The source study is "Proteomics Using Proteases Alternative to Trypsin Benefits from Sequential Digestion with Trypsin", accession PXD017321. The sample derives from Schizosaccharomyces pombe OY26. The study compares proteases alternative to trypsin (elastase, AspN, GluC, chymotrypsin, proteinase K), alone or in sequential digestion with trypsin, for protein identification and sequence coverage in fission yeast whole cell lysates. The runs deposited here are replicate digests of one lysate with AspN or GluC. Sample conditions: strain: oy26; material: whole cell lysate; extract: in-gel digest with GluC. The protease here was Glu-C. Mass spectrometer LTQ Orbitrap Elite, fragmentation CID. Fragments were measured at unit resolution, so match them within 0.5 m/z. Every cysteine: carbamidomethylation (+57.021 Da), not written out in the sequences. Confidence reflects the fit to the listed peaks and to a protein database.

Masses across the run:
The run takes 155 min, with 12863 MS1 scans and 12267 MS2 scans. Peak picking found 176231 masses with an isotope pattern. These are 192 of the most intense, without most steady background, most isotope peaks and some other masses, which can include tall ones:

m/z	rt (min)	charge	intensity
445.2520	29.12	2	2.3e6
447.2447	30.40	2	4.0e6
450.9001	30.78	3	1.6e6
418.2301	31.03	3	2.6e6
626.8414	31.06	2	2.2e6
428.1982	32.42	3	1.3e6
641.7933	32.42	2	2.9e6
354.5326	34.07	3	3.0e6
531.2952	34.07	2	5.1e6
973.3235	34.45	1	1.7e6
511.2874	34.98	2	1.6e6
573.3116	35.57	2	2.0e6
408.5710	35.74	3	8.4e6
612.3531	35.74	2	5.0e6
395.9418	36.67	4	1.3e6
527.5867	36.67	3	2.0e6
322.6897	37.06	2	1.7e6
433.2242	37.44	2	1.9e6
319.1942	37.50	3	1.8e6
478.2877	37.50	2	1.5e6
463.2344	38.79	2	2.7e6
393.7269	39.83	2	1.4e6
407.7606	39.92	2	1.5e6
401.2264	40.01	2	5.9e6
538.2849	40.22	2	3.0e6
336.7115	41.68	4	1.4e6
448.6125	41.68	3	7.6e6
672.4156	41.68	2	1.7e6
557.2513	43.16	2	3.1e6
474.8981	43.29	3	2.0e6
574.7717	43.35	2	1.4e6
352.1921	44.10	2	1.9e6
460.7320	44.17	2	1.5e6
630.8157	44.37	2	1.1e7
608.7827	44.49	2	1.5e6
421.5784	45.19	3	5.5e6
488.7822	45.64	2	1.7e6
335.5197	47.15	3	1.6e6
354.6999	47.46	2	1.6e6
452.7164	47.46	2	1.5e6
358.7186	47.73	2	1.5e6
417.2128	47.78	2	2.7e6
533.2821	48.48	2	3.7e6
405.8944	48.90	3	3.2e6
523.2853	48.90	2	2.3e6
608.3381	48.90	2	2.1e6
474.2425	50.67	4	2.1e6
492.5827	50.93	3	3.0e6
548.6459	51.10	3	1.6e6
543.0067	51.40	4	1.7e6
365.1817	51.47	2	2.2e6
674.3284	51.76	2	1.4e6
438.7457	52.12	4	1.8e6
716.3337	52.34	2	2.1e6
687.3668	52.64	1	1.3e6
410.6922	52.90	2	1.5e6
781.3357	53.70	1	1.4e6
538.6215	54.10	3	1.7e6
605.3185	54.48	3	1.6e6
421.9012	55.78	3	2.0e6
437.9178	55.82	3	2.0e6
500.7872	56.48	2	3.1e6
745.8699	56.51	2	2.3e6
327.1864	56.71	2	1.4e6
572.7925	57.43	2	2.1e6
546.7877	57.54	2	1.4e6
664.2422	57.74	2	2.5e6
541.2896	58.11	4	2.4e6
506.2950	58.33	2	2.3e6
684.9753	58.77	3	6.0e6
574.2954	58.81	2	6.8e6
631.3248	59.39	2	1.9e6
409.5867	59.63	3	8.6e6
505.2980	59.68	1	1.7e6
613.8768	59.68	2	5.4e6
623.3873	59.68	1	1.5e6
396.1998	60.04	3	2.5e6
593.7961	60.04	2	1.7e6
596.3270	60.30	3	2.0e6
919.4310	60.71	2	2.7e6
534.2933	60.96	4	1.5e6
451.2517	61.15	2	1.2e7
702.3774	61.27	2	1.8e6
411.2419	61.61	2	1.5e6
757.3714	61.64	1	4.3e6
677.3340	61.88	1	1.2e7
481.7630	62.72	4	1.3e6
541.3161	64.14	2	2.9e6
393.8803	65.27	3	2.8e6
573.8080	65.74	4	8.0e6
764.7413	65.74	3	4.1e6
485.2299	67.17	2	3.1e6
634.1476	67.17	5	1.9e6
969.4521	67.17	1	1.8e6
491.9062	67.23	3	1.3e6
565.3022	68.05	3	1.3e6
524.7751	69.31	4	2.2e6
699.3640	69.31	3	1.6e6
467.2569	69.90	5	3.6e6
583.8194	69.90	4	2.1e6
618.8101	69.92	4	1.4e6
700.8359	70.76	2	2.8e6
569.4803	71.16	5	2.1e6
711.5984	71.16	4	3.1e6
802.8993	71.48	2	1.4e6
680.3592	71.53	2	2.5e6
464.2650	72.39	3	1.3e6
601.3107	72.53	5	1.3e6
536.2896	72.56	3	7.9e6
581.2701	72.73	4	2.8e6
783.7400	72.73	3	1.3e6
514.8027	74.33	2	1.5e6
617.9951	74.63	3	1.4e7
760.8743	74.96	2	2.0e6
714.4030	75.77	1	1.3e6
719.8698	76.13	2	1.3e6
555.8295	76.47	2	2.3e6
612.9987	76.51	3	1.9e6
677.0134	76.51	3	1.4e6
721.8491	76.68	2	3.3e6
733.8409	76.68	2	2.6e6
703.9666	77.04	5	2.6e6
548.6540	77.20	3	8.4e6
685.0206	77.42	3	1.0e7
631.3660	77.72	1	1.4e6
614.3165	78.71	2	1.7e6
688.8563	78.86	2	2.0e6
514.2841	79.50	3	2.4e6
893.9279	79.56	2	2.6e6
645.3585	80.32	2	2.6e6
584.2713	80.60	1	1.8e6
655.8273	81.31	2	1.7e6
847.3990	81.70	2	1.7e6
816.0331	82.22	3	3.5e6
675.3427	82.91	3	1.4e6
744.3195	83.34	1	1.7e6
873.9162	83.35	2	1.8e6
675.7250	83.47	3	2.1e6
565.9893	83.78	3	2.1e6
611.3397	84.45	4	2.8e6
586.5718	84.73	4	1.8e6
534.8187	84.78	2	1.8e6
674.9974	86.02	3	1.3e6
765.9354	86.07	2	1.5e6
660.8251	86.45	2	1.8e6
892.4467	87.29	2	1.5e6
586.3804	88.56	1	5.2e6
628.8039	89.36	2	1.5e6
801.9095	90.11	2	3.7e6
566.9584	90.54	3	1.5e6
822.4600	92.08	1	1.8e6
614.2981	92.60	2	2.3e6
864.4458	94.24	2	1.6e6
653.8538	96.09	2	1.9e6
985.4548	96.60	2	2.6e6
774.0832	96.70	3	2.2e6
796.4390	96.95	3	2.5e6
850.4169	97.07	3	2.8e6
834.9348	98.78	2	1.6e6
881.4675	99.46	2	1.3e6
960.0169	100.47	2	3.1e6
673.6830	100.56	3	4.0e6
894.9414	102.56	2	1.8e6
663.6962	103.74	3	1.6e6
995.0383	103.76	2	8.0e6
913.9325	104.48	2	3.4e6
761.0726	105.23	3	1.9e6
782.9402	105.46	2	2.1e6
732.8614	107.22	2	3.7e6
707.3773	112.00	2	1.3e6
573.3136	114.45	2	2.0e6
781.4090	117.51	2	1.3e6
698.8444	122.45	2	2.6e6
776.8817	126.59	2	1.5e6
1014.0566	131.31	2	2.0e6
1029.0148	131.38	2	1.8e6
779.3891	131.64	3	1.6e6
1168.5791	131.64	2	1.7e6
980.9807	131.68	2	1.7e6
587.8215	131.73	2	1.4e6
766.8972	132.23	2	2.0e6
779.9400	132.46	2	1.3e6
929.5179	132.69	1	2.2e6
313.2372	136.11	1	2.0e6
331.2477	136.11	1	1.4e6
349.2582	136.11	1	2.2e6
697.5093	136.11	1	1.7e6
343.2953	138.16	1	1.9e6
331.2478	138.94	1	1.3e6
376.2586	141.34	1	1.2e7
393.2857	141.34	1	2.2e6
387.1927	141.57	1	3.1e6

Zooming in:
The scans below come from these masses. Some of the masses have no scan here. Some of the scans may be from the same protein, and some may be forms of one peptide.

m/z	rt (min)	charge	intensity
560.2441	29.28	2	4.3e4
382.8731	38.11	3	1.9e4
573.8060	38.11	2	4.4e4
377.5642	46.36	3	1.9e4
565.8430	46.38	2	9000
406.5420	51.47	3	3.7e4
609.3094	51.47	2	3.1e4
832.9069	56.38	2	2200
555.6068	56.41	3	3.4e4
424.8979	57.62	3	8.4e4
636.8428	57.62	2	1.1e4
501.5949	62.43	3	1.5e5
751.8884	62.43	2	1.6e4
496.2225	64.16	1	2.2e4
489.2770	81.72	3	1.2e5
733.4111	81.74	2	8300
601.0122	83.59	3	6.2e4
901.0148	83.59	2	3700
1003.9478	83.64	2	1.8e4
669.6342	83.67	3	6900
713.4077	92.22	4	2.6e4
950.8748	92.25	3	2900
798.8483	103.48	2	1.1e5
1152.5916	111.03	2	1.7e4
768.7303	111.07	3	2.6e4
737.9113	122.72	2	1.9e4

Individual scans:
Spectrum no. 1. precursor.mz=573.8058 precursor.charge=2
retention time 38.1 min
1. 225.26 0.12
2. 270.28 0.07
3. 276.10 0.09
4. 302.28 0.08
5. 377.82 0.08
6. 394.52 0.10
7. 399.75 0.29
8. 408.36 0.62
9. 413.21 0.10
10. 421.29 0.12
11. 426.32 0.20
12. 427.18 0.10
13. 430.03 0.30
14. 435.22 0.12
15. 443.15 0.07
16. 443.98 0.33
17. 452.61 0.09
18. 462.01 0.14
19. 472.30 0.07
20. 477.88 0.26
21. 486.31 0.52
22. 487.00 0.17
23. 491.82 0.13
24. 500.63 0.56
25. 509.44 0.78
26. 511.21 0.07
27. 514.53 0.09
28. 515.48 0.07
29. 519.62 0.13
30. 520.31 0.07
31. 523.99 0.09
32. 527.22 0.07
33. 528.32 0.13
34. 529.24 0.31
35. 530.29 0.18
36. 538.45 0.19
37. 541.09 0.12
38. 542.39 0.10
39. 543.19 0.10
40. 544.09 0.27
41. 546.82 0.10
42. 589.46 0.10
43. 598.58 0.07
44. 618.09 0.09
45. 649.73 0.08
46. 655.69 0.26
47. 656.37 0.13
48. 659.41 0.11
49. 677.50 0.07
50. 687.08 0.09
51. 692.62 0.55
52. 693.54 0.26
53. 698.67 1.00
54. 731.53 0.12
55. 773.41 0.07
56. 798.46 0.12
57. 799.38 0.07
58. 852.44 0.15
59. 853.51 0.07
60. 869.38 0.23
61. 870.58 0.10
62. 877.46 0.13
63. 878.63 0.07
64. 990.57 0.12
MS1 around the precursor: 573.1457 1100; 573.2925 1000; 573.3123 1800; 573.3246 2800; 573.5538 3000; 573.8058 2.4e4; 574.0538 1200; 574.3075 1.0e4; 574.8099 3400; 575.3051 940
ID: RLCQTRALE
Confidence: 99%
Other possibilities: n/a
Fragment assignments: 270.28 b2, 408.36 b6^2, 413.21 b3-NH3, 430.03 b3, 443.98 b7^2, 500.63 b8^2, 589.46 y5, 659.41 b5, 798.46 b6-NH3, 799.38 b6-NH3 isotope, 869.38 b7-NH3, 870.58 b7-NH3 isotope, 877.46 y7, 878.63 y7 isotope, 990.57 y8

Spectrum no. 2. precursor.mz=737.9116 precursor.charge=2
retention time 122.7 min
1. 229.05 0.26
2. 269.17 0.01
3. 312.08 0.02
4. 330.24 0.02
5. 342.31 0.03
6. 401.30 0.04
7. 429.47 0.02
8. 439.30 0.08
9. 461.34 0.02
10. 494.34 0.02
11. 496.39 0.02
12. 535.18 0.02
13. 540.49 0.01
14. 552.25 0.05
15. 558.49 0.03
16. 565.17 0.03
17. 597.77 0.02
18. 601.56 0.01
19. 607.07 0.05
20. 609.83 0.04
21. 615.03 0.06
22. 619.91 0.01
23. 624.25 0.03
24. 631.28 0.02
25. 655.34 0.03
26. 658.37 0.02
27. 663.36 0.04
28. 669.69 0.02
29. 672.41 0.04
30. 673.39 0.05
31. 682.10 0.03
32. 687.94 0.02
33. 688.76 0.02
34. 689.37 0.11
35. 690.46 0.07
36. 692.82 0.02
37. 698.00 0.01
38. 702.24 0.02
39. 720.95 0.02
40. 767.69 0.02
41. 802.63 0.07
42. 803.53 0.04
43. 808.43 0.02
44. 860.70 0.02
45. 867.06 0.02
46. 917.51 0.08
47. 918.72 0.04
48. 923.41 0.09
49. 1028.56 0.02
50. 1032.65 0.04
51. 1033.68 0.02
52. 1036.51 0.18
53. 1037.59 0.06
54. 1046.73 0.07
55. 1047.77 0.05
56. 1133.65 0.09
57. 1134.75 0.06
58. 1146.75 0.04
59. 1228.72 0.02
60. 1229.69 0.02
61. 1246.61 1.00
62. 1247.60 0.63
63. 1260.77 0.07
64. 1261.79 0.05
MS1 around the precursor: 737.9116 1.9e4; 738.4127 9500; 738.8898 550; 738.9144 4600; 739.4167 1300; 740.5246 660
ID: no reliable match

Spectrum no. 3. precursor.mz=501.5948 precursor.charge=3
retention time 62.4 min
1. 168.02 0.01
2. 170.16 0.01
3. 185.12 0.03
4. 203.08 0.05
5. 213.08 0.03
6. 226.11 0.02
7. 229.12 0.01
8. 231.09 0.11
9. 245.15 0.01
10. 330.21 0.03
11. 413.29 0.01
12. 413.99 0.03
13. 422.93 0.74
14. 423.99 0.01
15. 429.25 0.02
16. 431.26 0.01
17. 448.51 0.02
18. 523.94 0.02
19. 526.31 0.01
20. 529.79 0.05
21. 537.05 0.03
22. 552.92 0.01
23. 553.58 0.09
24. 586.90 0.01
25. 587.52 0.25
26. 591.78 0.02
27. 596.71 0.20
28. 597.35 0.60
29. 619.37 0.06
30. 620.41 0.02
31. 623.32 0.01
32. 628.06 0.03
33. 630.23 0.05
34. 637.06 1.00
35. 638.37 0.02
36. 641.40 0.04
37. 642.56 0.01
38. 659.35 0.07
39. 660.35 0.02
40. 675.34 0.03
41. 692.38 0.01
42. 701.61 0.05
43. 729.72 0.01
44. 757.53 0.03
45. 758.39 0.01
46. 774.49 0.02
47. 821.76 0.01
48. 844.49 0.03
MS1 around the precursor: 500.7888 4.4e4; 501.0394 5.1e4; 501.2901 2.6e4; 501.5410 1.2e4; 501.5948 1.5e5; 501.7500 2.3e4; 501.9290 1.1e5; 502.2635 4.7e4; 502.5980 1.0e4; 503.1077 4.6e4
ID: TEVTIDPKSDRLE
Confidence: 99%
Other possibilities: n/a
Fragment assignments: 203.08 a2, 213.08 b2-H2O, 231.09 b2, 330.21 b3, 422.93 y7^2, 537.05 y9^2, 587.52 y10^2, 619.37 y5, 620.41 y5 isotope, 637.06 y11^2, 641.40 b6-H2O, 642.56 b6-H2O isotope, 659.35 b6, 660.35 b6 isotope, 701.61 y12^2, 844.49 y7

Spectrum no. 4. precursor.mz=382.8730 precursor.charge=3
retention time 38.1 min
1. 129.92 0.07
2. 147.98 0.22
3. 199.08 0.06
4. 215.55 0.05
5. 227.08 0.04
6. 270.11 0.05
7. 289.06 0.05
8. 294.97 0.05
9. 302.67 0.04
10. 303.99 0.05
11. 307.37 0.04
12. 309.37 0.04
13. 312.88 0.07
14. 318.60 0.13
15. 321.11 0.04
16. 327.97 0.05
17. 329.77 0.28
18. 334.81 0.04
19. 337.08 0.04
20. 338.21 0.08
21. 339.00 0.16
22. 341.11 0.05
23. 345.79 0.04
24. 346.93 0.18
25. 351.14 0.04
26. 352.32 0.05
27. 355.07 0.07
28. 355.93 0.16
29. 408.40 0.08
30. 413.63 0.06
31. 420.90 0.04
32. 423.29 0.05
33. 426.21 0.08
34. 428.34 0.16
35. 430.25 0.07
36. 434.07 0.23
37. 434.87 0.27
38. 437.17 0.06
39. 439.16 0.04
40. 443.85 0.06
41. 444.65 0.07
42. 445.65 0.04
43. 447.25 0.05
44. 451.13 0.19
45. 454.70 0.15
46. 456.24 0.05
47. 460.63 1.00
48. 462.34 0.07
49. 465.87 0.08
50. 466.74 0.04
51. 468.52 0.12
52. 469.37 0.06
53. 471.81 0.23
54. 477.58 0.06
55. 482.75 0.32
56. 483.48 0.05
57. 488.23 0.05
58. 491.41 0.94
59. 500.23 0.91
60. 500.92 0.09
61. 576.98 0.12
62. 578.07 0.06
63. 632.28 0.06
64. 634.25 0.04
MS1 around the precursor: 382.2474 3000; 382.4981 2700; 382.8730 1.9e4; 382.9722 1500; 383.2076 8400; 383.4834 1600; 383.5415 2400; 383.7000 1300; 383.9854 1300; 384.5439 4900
The same neutral mass as scan 1, in a different charge state and at about the same time. Shared peaks include scan 1's b2, b3 and b8^2.
ID: RLCQTRALE
Confidence: 95%
Other possibilities: n/a
Fragment assignments: 147.98 y1, 270.11 b2, 430.25 b3, 434.87 b7-H2O^2, 488.23 y4, 491.41 b8-H2O^2, 500.23 b8^2

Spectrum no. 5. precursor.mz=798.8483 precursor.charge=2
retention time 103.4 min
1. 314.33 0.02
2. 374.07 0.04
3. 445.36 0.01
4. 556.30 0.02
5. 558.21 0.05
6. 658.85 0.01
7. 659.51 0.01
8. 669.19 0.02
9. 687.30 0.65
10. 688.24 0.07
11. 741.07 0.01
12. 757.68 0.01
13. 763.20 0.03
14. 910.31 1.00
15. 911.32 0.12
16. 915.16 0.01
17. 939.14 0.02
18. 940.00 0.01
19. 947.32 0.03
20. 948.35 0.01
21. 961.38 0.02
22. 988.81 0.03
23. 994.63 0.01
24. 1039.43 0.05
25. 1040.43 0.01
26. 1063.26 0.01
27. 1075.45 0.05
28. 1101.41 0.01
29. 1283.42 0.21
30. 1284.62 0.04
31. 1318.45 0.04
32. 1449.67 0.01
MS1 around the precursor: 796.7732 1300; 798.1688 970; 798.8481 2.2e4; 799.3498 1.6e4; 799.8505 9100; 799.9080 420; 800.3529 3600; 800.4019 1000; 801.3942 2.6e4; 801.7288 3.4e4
ID: ALEPFEPYQGGEME
Confidence: 99%
Other possibilities: n/a
Fragment assignments: 314.33 b3, 558.21 b5, 669.19 b6-H2O, 687.30 b6, 688.24 b6 isotope, 910.31 y8, 911.32 y8 isotope, 947.32 b8, 948.35 b8 isotope, 1039.43 y9, 1040.43 y9 isotope, 1075.45 b9, 1283.42 y11, 1318.45 b12, 1449.67 b13

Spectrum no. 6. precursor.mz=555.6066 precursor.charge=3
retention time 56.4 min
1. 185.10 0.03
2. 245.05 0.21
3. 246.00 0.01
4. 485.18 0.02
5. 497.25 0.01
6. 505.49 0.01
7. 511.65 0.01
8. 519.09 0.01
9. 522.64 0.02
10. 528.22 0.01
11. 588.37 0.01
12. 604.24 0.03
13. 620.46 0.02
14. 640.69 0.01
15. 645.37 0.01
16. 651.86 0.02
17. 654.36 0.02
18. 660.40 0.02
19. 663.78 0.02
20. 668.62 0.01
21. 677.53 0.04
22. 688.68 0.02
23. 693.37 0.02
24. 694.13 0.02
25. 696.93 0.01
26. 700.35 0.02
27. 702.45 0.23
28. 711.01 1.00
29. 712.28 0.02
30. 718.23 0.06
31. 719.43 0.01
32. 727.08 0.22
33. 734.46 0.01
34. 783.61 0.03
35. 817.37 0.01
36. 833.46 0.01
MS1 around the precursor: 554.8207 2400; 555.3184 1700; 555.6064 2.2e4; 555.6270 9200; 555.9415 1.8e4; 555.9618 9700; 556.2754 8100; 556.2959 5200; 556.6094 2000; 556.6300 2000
ID: VNRAYDNGKGMTIPE
Confidence: 90%
Other possibilities: n/a
Fragment assignments: 245.05 y2, 604.24 b5, 711.01 b13^2, 783.61 y14^2

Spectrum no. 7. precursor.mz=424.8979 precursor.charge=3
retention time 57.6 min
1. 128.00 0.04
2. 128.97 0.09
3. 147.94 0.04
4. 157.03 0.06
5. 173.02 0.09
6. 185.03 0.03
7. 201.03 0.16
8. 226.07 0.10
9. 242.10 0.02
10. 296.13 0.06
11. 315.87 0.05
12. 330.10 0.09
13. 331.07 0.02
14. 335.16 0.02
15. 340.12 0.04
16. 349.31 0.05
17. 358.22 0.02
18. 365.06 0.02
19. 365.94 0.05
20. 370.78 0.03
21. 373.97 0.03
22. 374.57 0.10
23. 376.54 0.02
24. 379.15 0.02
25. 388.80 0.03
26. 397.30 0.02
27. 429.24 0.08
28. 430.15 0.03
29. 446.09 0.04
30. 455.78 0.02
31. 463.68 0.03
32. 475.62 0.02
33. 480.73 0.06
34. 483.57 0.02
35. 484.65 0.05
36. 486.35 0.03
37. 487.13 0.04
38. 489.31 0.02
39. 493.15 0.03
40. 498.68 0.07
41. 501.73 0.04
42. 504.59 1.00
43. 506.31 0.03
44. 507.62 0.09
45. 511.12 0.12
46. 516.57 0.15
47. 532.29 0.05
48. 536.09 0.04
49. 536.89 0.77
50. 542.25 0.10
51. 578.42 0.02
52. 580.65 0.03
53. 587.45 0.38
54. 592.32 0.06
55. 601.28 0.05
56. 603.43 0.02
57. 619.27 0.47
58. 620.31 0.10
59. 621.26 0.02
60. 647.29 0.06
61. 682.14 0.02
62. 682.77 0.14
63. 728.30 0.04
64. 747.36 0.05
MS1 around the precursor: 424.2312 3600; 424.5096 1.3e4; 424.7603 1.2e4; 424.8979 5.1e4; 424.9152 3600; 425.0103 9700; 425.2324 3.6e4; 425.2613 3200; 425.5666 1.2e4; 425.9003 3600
Against scan 3, the neutral mass is about 230.09 Da lighter. The peaks in common include that scan's y5, y9^2 and y10^2. Moved by the same mass: that scan's b6 to 429.24 (b4 here).
ID: VTIDPKSDRLE
Confidence: 99%
Other possibilities: n/a
Fragment assignments: 147.94 y1, 173.02 a2, 201.03 b2, 296.13 b3-H2O, 374.57 y6^2, 429.24 b4, 430.15 b4 isotope, 532.29 y4, 536.89 y9^2, 587.45 y10^2, 619.27 y5, 620.31 y5 isotope, 747.36 y6

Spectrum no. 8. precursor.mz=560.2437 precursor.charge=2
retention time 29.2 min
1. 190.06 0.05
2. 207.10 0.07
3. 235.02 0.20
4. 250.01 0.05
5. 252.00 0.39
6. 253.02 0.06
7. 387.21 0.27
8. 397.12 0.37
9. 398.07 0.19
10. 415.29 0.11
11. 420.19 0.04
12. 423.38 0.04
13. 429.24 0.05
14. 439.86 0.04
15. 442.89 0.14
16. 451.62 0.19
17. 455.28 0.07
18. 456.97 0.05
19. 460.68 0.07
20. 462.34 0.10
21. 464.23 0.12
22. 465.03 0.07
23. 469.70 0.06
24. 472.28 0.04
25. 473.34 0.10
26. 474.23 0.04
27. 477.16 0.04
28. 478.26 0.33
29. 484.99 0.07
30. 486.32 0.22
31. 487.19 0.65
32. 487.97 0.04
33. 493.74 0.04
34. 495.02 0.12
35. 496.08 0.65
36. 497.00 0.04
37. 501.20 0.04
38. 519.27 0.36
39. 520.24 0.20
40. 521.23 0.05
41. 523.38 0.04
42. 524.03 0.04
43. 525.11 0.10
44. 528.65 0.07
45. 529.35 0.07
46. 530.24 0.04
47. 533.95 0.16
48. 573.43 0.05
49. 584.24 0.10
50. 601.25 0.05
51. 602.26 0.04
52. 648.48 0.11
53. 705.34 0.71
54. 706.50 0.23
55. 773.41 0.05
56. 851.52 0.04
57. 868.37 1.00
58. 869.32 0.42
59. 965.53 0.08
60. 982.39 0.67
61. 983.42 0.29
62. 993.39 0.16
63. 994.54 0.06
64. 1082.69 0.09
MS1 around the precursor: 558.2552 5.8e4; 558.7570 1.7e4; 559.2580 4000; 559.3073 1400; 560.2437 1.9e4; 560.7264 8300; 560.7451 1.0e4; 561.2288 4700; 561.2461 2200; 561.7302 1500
ID: HNYGEGSARE
Confidence: 99%
Other possibilities: n/a
Fragment assignments: 235.02 b2-NH3, 252.00 b2, 387.21 a3, 397.12 b3-H2O, 415.29 b3, 455.28 b4-NH3, 462.34 y4, 472.28 b4, 501.20 y5-H2O, 519.27 y5, 584.24 b5-NH3, 601.25 b5, 648.48 y6, 705.34 y7, 706.50 y7 isotope, 851.52 y8-NH3, 868.37 y8, 869.32 y8 isotope, 965.53 y9-NH3, 982.39 y9, 983.42 y9 isotope

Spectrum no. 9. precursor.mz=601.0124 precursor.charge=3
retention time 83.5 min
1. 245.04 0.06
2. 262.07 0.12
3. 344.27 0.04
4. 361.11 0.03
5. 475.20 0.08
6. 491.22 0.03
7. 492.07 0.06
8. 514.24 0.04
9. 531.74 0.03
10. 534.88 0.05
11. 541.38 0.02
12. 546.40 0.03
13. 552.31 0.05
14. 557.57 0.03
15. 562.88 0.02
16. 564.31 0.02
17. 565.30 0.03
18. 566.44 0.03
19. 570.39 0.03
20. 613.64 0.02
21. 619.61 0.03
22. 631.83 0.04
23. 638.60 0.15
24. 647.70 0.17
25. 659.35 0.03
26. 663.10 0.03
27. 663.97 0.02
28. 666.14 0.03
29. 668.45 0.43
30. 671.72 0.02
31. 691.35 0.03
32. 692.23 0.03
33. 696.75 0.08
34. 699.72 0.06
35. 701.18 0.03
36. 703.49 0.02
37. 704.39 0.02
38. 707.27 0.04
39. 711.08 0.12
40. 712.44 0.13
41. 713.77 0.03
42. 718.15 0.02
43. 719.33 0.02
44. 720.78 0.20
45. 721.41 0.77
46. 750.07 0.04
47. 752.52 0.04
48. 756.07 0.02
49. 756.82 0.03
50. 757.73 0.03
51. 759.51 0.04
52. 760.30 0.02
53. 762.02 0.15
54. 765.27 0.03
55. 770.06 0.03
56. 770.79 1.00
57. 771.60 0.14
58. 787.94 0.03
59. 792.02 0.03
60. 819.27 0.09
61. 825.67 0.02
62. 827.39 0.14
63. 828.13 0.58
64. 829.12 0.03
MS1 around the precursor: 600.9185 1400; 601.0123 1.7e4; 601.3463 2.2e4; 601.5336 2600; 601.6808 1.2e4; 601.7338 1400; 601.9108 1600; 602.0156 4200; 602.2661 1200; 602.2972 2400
ID: TNLKKQGVLPLTFVNE
Confidence: 85%
Other possibilities: none of these 15%
Fragment assignments: 262.07 y2, 361.11 y3, 638.60 b12-H2O^2, 647.70 b12^2, 721.41 b13^2, 770.79 b14^2, 819.27 y7, 827.39 b15^2

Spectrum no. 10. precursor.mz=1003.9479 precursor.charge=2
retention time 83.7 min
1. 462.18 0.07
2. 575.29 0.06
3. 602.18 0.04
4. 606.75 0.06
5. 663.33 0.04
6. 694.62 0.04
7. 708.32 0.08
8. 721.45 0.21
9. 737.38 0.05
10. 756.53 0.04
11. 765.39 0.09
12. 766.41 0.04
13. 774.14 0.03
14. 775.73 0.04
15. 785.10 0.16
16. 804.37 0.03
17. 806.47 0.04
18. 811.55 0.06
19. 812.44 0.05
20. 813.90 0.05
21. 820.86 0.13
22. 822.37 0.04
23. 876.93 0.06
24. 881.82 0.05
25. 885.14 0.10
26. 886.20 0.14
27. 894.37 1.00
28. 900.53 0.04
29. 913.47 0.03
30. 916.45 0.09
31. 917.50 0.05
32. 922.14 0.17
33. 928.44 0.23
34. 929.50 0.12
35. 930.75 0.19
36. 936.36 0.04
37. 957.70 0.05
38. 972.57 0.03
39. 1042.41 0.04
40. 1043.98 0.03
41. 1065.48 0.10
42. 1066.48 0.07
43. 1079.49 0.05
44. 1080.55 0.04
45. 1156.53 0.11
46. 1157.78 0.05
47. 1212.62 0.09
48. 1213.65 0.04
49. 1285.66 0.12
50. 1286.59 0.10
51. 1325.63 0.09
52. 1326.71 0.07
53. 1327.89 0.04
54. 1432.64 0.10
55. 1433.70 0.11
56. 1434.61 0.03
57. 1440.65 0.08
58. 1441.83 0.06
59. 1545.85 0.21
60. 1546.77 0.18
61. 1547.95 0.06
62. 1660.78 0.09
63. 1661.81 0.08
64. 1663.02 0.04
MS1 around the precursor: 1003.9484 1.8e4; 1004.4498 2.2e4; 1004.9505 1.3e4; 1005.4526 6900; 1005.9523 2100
ID: GYPGARYYGGNEFIDQAE
Confidence: 99%
Other possibilities: n/a
Fragment assignments: 462.18 y4, 575.29 y5, 602.18 b6, 737.38 a7, 765.39 b7, 766.41 b7 isotope, 885.14 y16-H2O^2, 894.37 y16^2, 900.53 a8, 928.44 b8, 929.50 b8 isotope, 1042.41 b10, 1079.49 y10, 1156.53 b11, 1285.66 b12, 1286.59 b12 isotope, 1432.64 b13, 1433.70 b13 isotope, 1545.85 b14, 1546.77 b14 isotope, 1660.78 b15, 1661.81 b15 isotope

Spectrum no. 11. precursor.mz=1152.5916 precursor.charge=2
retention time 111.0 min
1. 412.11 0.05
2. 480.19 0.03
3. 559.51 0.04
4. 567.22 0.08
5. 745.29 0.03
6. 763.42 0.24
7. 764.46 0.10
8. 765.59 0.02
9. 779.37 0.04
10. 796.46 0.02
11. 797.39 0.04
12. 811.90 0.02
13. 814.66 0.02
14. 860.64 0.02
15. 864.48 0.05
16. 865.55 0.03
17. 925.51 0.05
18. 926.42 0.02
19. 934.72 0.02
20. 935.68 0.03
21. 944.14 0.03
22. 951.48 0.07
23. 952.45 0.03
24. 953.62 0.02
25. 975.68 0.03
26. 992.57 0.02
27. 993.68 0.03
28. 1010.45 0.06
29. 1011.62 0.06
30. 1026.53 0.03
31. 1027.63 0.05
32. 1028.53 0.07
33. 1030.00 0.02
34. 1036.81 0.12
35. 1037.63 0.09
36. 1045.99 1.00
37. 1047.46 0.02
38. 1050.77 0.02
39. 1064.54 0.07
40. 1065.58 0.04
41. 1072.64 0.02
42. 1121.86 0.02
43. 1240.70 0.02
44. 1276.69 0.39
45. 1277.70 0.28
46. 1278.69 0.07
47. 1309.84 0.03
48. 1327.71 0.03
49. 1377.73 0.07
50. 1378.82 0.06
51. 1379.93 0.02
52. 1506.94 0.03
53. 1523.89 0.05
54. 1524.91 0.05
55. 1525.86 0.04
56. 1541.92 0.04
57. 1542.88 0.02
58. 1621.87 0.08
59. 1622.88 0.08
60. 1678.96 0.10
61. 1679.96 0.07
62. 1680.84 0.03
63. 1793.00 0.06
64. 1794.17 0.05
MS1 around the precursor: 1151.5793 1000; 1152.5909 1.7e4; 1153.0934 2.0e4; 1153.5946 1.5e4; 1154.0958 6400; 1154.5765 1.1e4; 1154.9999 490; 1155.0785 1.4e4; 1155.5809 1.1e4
ID: LTPSLNGPFTPDLSTPVSKFGE
Confidence: 99%
Other possibilities: n/a
Fragment assignments: 480.19 y4, 567.22 y5, 763.42 y7 or b8-NH3, 864.48 y8, 865.55 y8 isotope, 951.48 y9, 952.45 y9 isotope, 1011.62 b10-NH3, 1028.53 b10, 1036.81 y20-H2O^2, 1045.99 y20^2, 1064.54 y10, 1065.58 y10 isotope, 1240.70 b12, 1276.69 y12, 1277.70 y12 isotope, 1377.73 y13, 1378.82 y13 isotope, 1523.89 b15-H2O, 1541.92 b15, 1542.88 b15 isotope, 1678.96 y16, 1679.96 y16 isotope, 1793.00 y17, 1794.17 y17 isotope

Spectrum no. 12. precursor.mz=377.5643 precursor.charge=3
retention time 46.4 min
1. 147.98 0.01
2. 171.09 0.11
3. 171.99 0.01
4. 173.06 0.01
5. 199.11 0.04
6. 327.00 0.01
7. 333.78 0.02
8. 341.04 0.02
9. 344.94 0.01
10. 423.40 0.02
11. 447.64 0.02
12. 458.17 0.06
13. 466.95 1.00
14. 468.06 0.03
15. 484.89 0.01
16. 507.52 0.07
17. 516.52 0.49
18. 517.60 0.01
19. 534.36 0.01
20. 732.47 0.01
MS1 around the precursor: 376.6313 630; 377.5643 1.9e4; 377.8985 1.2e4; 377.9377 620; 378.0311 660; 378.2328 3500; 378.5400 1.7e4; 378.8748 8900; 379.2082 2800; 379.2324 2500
ID: VVSLTKKINE
Confidence: 99%
Other possibilities: n/a
Fragment assignments: 171.09 a2, 199.11 b2, 466.95 y8^2, 507.52 y9-H2O^2, 516.52 y9^2

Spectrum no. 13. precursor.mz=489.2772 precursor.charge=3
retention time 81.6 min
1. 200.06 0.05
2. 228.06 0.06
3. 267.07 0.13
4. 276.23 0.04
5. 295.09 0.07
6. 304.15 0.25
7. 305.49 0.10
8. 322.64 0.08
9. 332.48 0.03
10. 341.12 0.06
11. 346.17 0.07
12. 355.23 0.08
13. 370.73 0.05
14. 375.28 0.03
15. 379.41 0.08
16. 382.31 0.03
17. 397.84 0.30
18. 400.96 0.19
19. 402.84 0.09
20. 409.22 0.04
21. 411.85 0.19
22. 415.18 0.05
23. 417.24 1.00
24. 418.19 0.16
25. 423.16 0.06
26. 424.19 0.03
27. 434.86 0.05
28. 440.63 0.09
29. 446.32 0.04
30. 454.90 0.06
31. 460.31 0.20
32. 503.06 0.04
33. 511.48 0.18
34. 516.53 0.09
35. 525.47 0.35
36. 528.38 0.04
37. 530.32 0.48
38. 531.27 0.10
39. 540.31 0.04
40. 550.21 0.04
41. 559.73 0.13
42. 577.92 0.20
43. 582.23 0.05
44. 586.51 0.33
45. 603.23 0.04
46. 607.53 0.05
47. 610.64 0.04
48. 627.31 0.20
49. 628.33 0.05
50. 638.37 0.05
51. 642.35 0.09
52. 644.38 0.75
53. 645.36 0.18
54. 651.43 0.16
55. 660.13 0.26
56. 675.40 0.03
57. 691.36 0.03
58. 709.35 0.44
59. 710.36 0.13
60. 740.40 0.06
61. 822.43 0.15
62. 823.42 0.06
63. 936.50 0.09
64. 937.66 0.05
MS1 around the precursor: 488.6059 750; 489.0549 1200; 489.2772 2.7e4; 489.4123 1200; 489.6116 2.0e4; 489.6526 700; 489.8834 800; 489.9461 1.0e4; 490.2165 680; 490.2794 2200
ID: FFKAGSALNLIRE
Confidence: 99%
Other possibilities: n/a
Fragment assignments: 276.23 b5^2, 295.09 b2, 304.15 y2, 322.64 y5^2, 355.23 b7^2, 379.41 y6^2, 402.84 b8-H2O^2, 411.85 b8^2, 417.24 y3, 418.19 y3 isotope, 423.16 b3, 440.63 y12^3 or b12^3, 525.47 b10^2, 530.32 y4, 531.27 y4 isotope, 586.51 y11^2, 627.31 y5-NH3, 628.33 y5-NH3 isotope, 638.37 b6, 644.38 y5, 645.36 y5 isotope, 660.13 y12^2 or b12^2, 691.36 b7-H2O, 709.35 b7, 710.36 b7 isotope, 740.40 y6-NH3, 822.43 b8, 823.42 b8 isotope, 936.50 b9, 937.66 b9 isotope

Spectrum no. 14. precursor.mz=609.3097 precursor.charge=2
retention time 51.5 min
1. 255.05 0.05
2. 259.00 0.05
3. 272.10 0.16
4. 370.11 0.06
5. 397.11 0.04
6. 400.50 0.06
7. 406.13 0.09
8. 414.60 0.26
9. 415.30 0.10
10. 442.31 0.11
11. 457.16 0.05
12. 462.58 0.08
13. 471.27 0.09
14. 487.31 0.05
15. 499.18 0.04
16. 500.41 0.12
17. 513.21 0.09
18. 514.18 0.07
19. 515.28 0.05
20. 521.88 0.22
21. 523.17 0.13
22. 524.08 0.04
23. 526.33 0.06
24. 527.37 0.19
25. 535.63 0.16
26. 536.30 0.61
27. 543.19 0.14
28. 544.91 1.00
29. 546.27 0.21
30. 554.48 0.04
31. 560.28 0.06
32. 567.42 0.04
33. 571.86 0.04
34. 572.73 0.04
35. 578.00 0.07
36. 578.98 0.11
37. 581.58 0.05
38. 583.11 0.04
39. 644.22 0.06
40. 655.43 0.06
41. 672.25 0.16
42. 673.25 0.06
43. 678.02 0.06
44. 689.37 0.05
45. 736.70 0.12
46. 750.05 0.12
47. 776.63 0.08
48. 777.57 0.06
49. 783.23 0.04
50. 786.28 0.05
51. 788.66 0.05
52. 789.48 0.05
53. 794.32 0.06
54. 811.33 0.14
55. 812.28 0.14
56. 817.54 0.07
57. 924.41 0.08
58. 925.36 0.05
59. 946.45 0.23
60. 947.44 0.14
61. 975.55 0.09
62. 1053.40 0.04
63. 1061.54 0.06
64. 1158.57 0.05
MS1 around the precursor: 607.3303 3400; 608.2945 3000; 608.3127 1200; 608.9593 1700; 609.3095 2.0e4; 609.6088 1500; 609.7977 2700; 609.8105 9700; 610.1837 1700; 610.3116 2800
ID: RDGITERLEE
Confidence: 99%
Other possibilities: n/a
Fragment assignments: 255.05 b2-NH3, 259.00 y2-H2O, 272.10 b2, 442.31 b4, 471.27 b8^2, 543.19 b5, 546.27 y4, 672.25 b6, 673.25 b6 isotope, 811.33 b7-NH3, 924.41 b8-NH3, 925.36 b8-NH3 isotope, 946.45 y8, 947.44 y8 isotope, 1053.40 b9-NH3, 1061.54 y9

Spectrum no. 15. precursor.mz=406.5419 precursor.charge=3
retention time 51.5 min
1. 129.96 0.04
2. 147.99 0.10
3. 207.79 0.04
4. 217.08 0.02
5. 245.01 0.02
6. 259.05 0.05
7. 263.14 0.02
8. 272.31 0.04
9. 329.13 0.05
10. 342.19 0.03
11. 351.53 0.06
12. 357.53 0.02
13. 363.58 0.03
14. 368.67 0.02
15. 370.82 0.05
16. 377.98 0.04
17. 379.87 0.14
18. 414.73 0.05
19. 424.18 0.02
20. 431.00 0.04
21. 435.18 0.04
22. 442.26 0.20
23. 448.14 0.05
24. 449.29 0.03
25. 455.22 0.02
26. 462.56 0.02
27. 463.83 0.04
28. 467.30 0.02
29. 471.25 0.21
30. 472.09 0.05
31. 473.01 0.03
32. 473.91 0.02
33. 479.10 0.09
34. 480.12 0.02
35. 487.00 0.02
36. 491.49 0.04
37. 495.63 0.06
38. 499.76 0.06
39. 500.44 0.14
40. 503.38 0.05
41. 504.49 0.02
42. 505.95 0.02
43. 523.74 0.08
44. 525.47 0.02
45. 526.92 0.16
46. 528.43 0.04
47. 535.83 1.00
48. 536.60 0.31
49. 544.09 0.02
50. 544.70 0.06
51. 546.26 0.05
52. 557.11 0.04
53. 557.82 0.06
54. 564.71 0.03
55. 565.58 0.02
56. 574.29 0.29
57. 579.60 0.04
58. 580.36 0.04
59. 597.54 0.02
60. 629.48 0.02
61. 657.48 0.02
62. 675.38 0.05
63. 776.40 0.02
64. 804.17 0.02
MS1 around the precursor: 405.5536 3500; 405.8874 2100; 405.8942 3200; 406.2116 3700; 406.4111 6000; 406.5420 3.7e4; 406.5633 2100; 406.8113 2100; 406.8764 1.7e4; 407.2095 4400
Same neutral mass as scan 14, in a different charge state and at about the same time. Recurring here: that scan's b4, b8^2 and y4.
ID: RDGITERLEE
Confidence: 99%
Other possibilities: n/a
Fragment assignments: 147.99 y1, 259.05 y2-H2O, 329.13 b3, 379.87 y6-H2O^2, 414.73 b7^2, 424.18 b4-H2O, 442.26 b4, 471.25 b8^2, 526.92 b9-H2O^2, 535.83 b9^2, 546.26 y4, 675.38 y5, 776.40 y6

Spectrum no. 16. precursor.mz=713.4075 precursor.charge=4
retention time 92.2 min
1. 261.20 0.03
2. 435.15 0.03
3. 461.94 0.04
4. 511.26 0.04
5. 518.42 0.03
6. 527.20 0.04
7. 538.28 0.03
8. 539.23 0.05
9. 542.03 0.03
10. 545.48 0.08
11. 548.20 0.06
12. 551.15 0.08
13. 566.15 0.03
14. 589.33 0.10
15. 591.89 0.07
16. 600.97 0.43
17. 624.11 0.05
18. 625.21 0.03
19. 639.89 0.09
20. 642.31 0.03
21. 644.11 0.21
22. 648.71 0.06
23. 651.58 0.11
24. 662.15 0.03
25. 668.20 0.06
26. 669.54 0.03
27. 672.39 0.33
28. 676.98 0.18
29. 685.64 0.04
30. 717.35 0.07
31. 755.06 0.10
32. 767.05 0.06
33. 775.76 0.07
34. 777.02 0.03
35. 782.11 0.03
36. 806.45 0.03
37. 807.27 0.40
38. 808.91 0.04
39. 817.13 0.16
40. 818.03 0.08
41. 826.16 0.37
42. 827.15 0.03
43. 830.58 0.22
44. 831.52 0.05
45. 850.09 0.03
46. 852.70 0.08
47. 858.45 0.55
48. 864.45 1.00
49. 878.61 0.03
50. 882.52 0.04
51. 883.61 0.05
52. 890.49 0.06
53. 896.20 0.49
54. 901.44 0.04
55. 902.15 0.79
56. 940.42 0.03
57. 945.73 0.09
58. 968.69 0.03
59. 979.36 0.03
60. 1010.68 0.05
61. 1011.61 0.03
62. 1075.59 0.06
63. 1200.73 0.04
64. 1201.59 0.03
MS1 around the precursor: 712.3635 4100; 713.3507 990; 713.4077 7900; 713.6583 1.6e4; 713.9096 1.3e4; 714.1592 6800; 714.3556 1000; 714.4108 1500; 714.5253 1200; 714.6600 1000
ID: QAISAGLKPKVPFLVTPGSEQIRATIE
Confidence: 90%
Other possibilities: n/a
Fragment assignments: 261.20 y2, 511.26 b6-NH3, 551.15 b16^3, 589.33 y5, 600.97 y11^2, 651.58 y12^2, 669.54 b13^2, 755.06 b22^3, 807.27 b23^3, 817.13 b16-H2O^2, 826.16 b16^2, 830.58 y7, 831.52 y7 isotope, 864.45 b25^3, 902.15 b26^3

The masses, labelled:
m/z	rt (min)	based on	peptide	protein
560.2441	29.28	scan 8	HNYGEGSARE	aco2
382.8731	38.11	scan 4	RLCQTRALE	shm2
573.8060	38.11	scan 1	RLCQTRALE	shm2
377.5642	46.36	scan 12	VVSLTKKINE	shm2
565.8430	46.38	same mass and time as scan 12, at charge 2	VVSLTKKINE	shm2
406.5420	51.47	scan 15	RDGITERLEE	aco2
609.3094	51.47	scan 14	RDGITERLEE	aco2
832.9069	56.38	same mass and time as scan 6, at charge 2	VNRAYDNGKGMTIPE	aco2
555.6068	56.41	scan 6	VNRAYDNGKGMTIPE	aco2
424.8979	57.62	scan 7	VTIDPKSDRLE	aco2
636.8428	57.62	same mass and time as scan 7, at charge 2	VTIDPKSDRLE	aco2
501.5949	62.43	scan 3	TEVTIDPKSDRLE	aco2
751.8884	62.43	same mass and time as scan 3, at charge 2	TEVTIDPKSDRLE	aco2
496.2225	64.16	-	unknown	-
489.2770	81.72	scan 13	FFKAGSALNLIRE	aco2
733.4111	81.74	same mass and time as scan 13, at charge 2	FFKAGSALNLIRE	aco2
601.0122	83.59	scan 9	TNLKKQGVLPLTFVNE	aco2
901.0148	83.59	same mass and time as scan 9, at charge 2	TNLKKQGVLPLTFVNE	aco2
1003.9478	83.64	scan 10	GYPGARYYGGNEFIDQAE	shm2
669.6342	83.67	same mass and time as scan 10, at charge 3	GYPGARYYGGNEFIDQAE	shm2
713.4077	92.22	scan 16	QAISAGLKPKVPFLVTPGSEQIRATIE	aco2
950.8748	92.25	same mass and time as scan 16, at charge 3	QAISAGLKPKVPFLVTPGSEQIRATIE	aco2
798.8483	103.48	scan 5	ALEPFEPYQGGEME	aco2
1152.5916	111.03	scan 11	LTPSLNGPFTPDLSTPVSKFGE	aco2
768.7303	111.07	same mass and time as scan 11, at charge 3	LTPSLNGPFTPDLSTPVSKFGE	aco2
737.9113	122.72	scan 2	unknown	-

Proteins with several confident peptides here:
- Scans 1, 4, 10 and 12: 3 peptides of Serine hydroxymethyltransferase, mitochondrial (shm2, Q10104). These scans cover residues 84-110 and 435-444 of its 488 residues.
- Scans 3, 5, 6, 7, 8, 9, 11, 13, 14, 15 and 16: 10 peptides of Aconitase-ribosomal protein bL21m fusion protein (aco2, Q9P7D4). These scans cover residues 354-375, 411-447, 566-592, 641-655, 673-682, 707-722 and 778-790 of its 918 residues.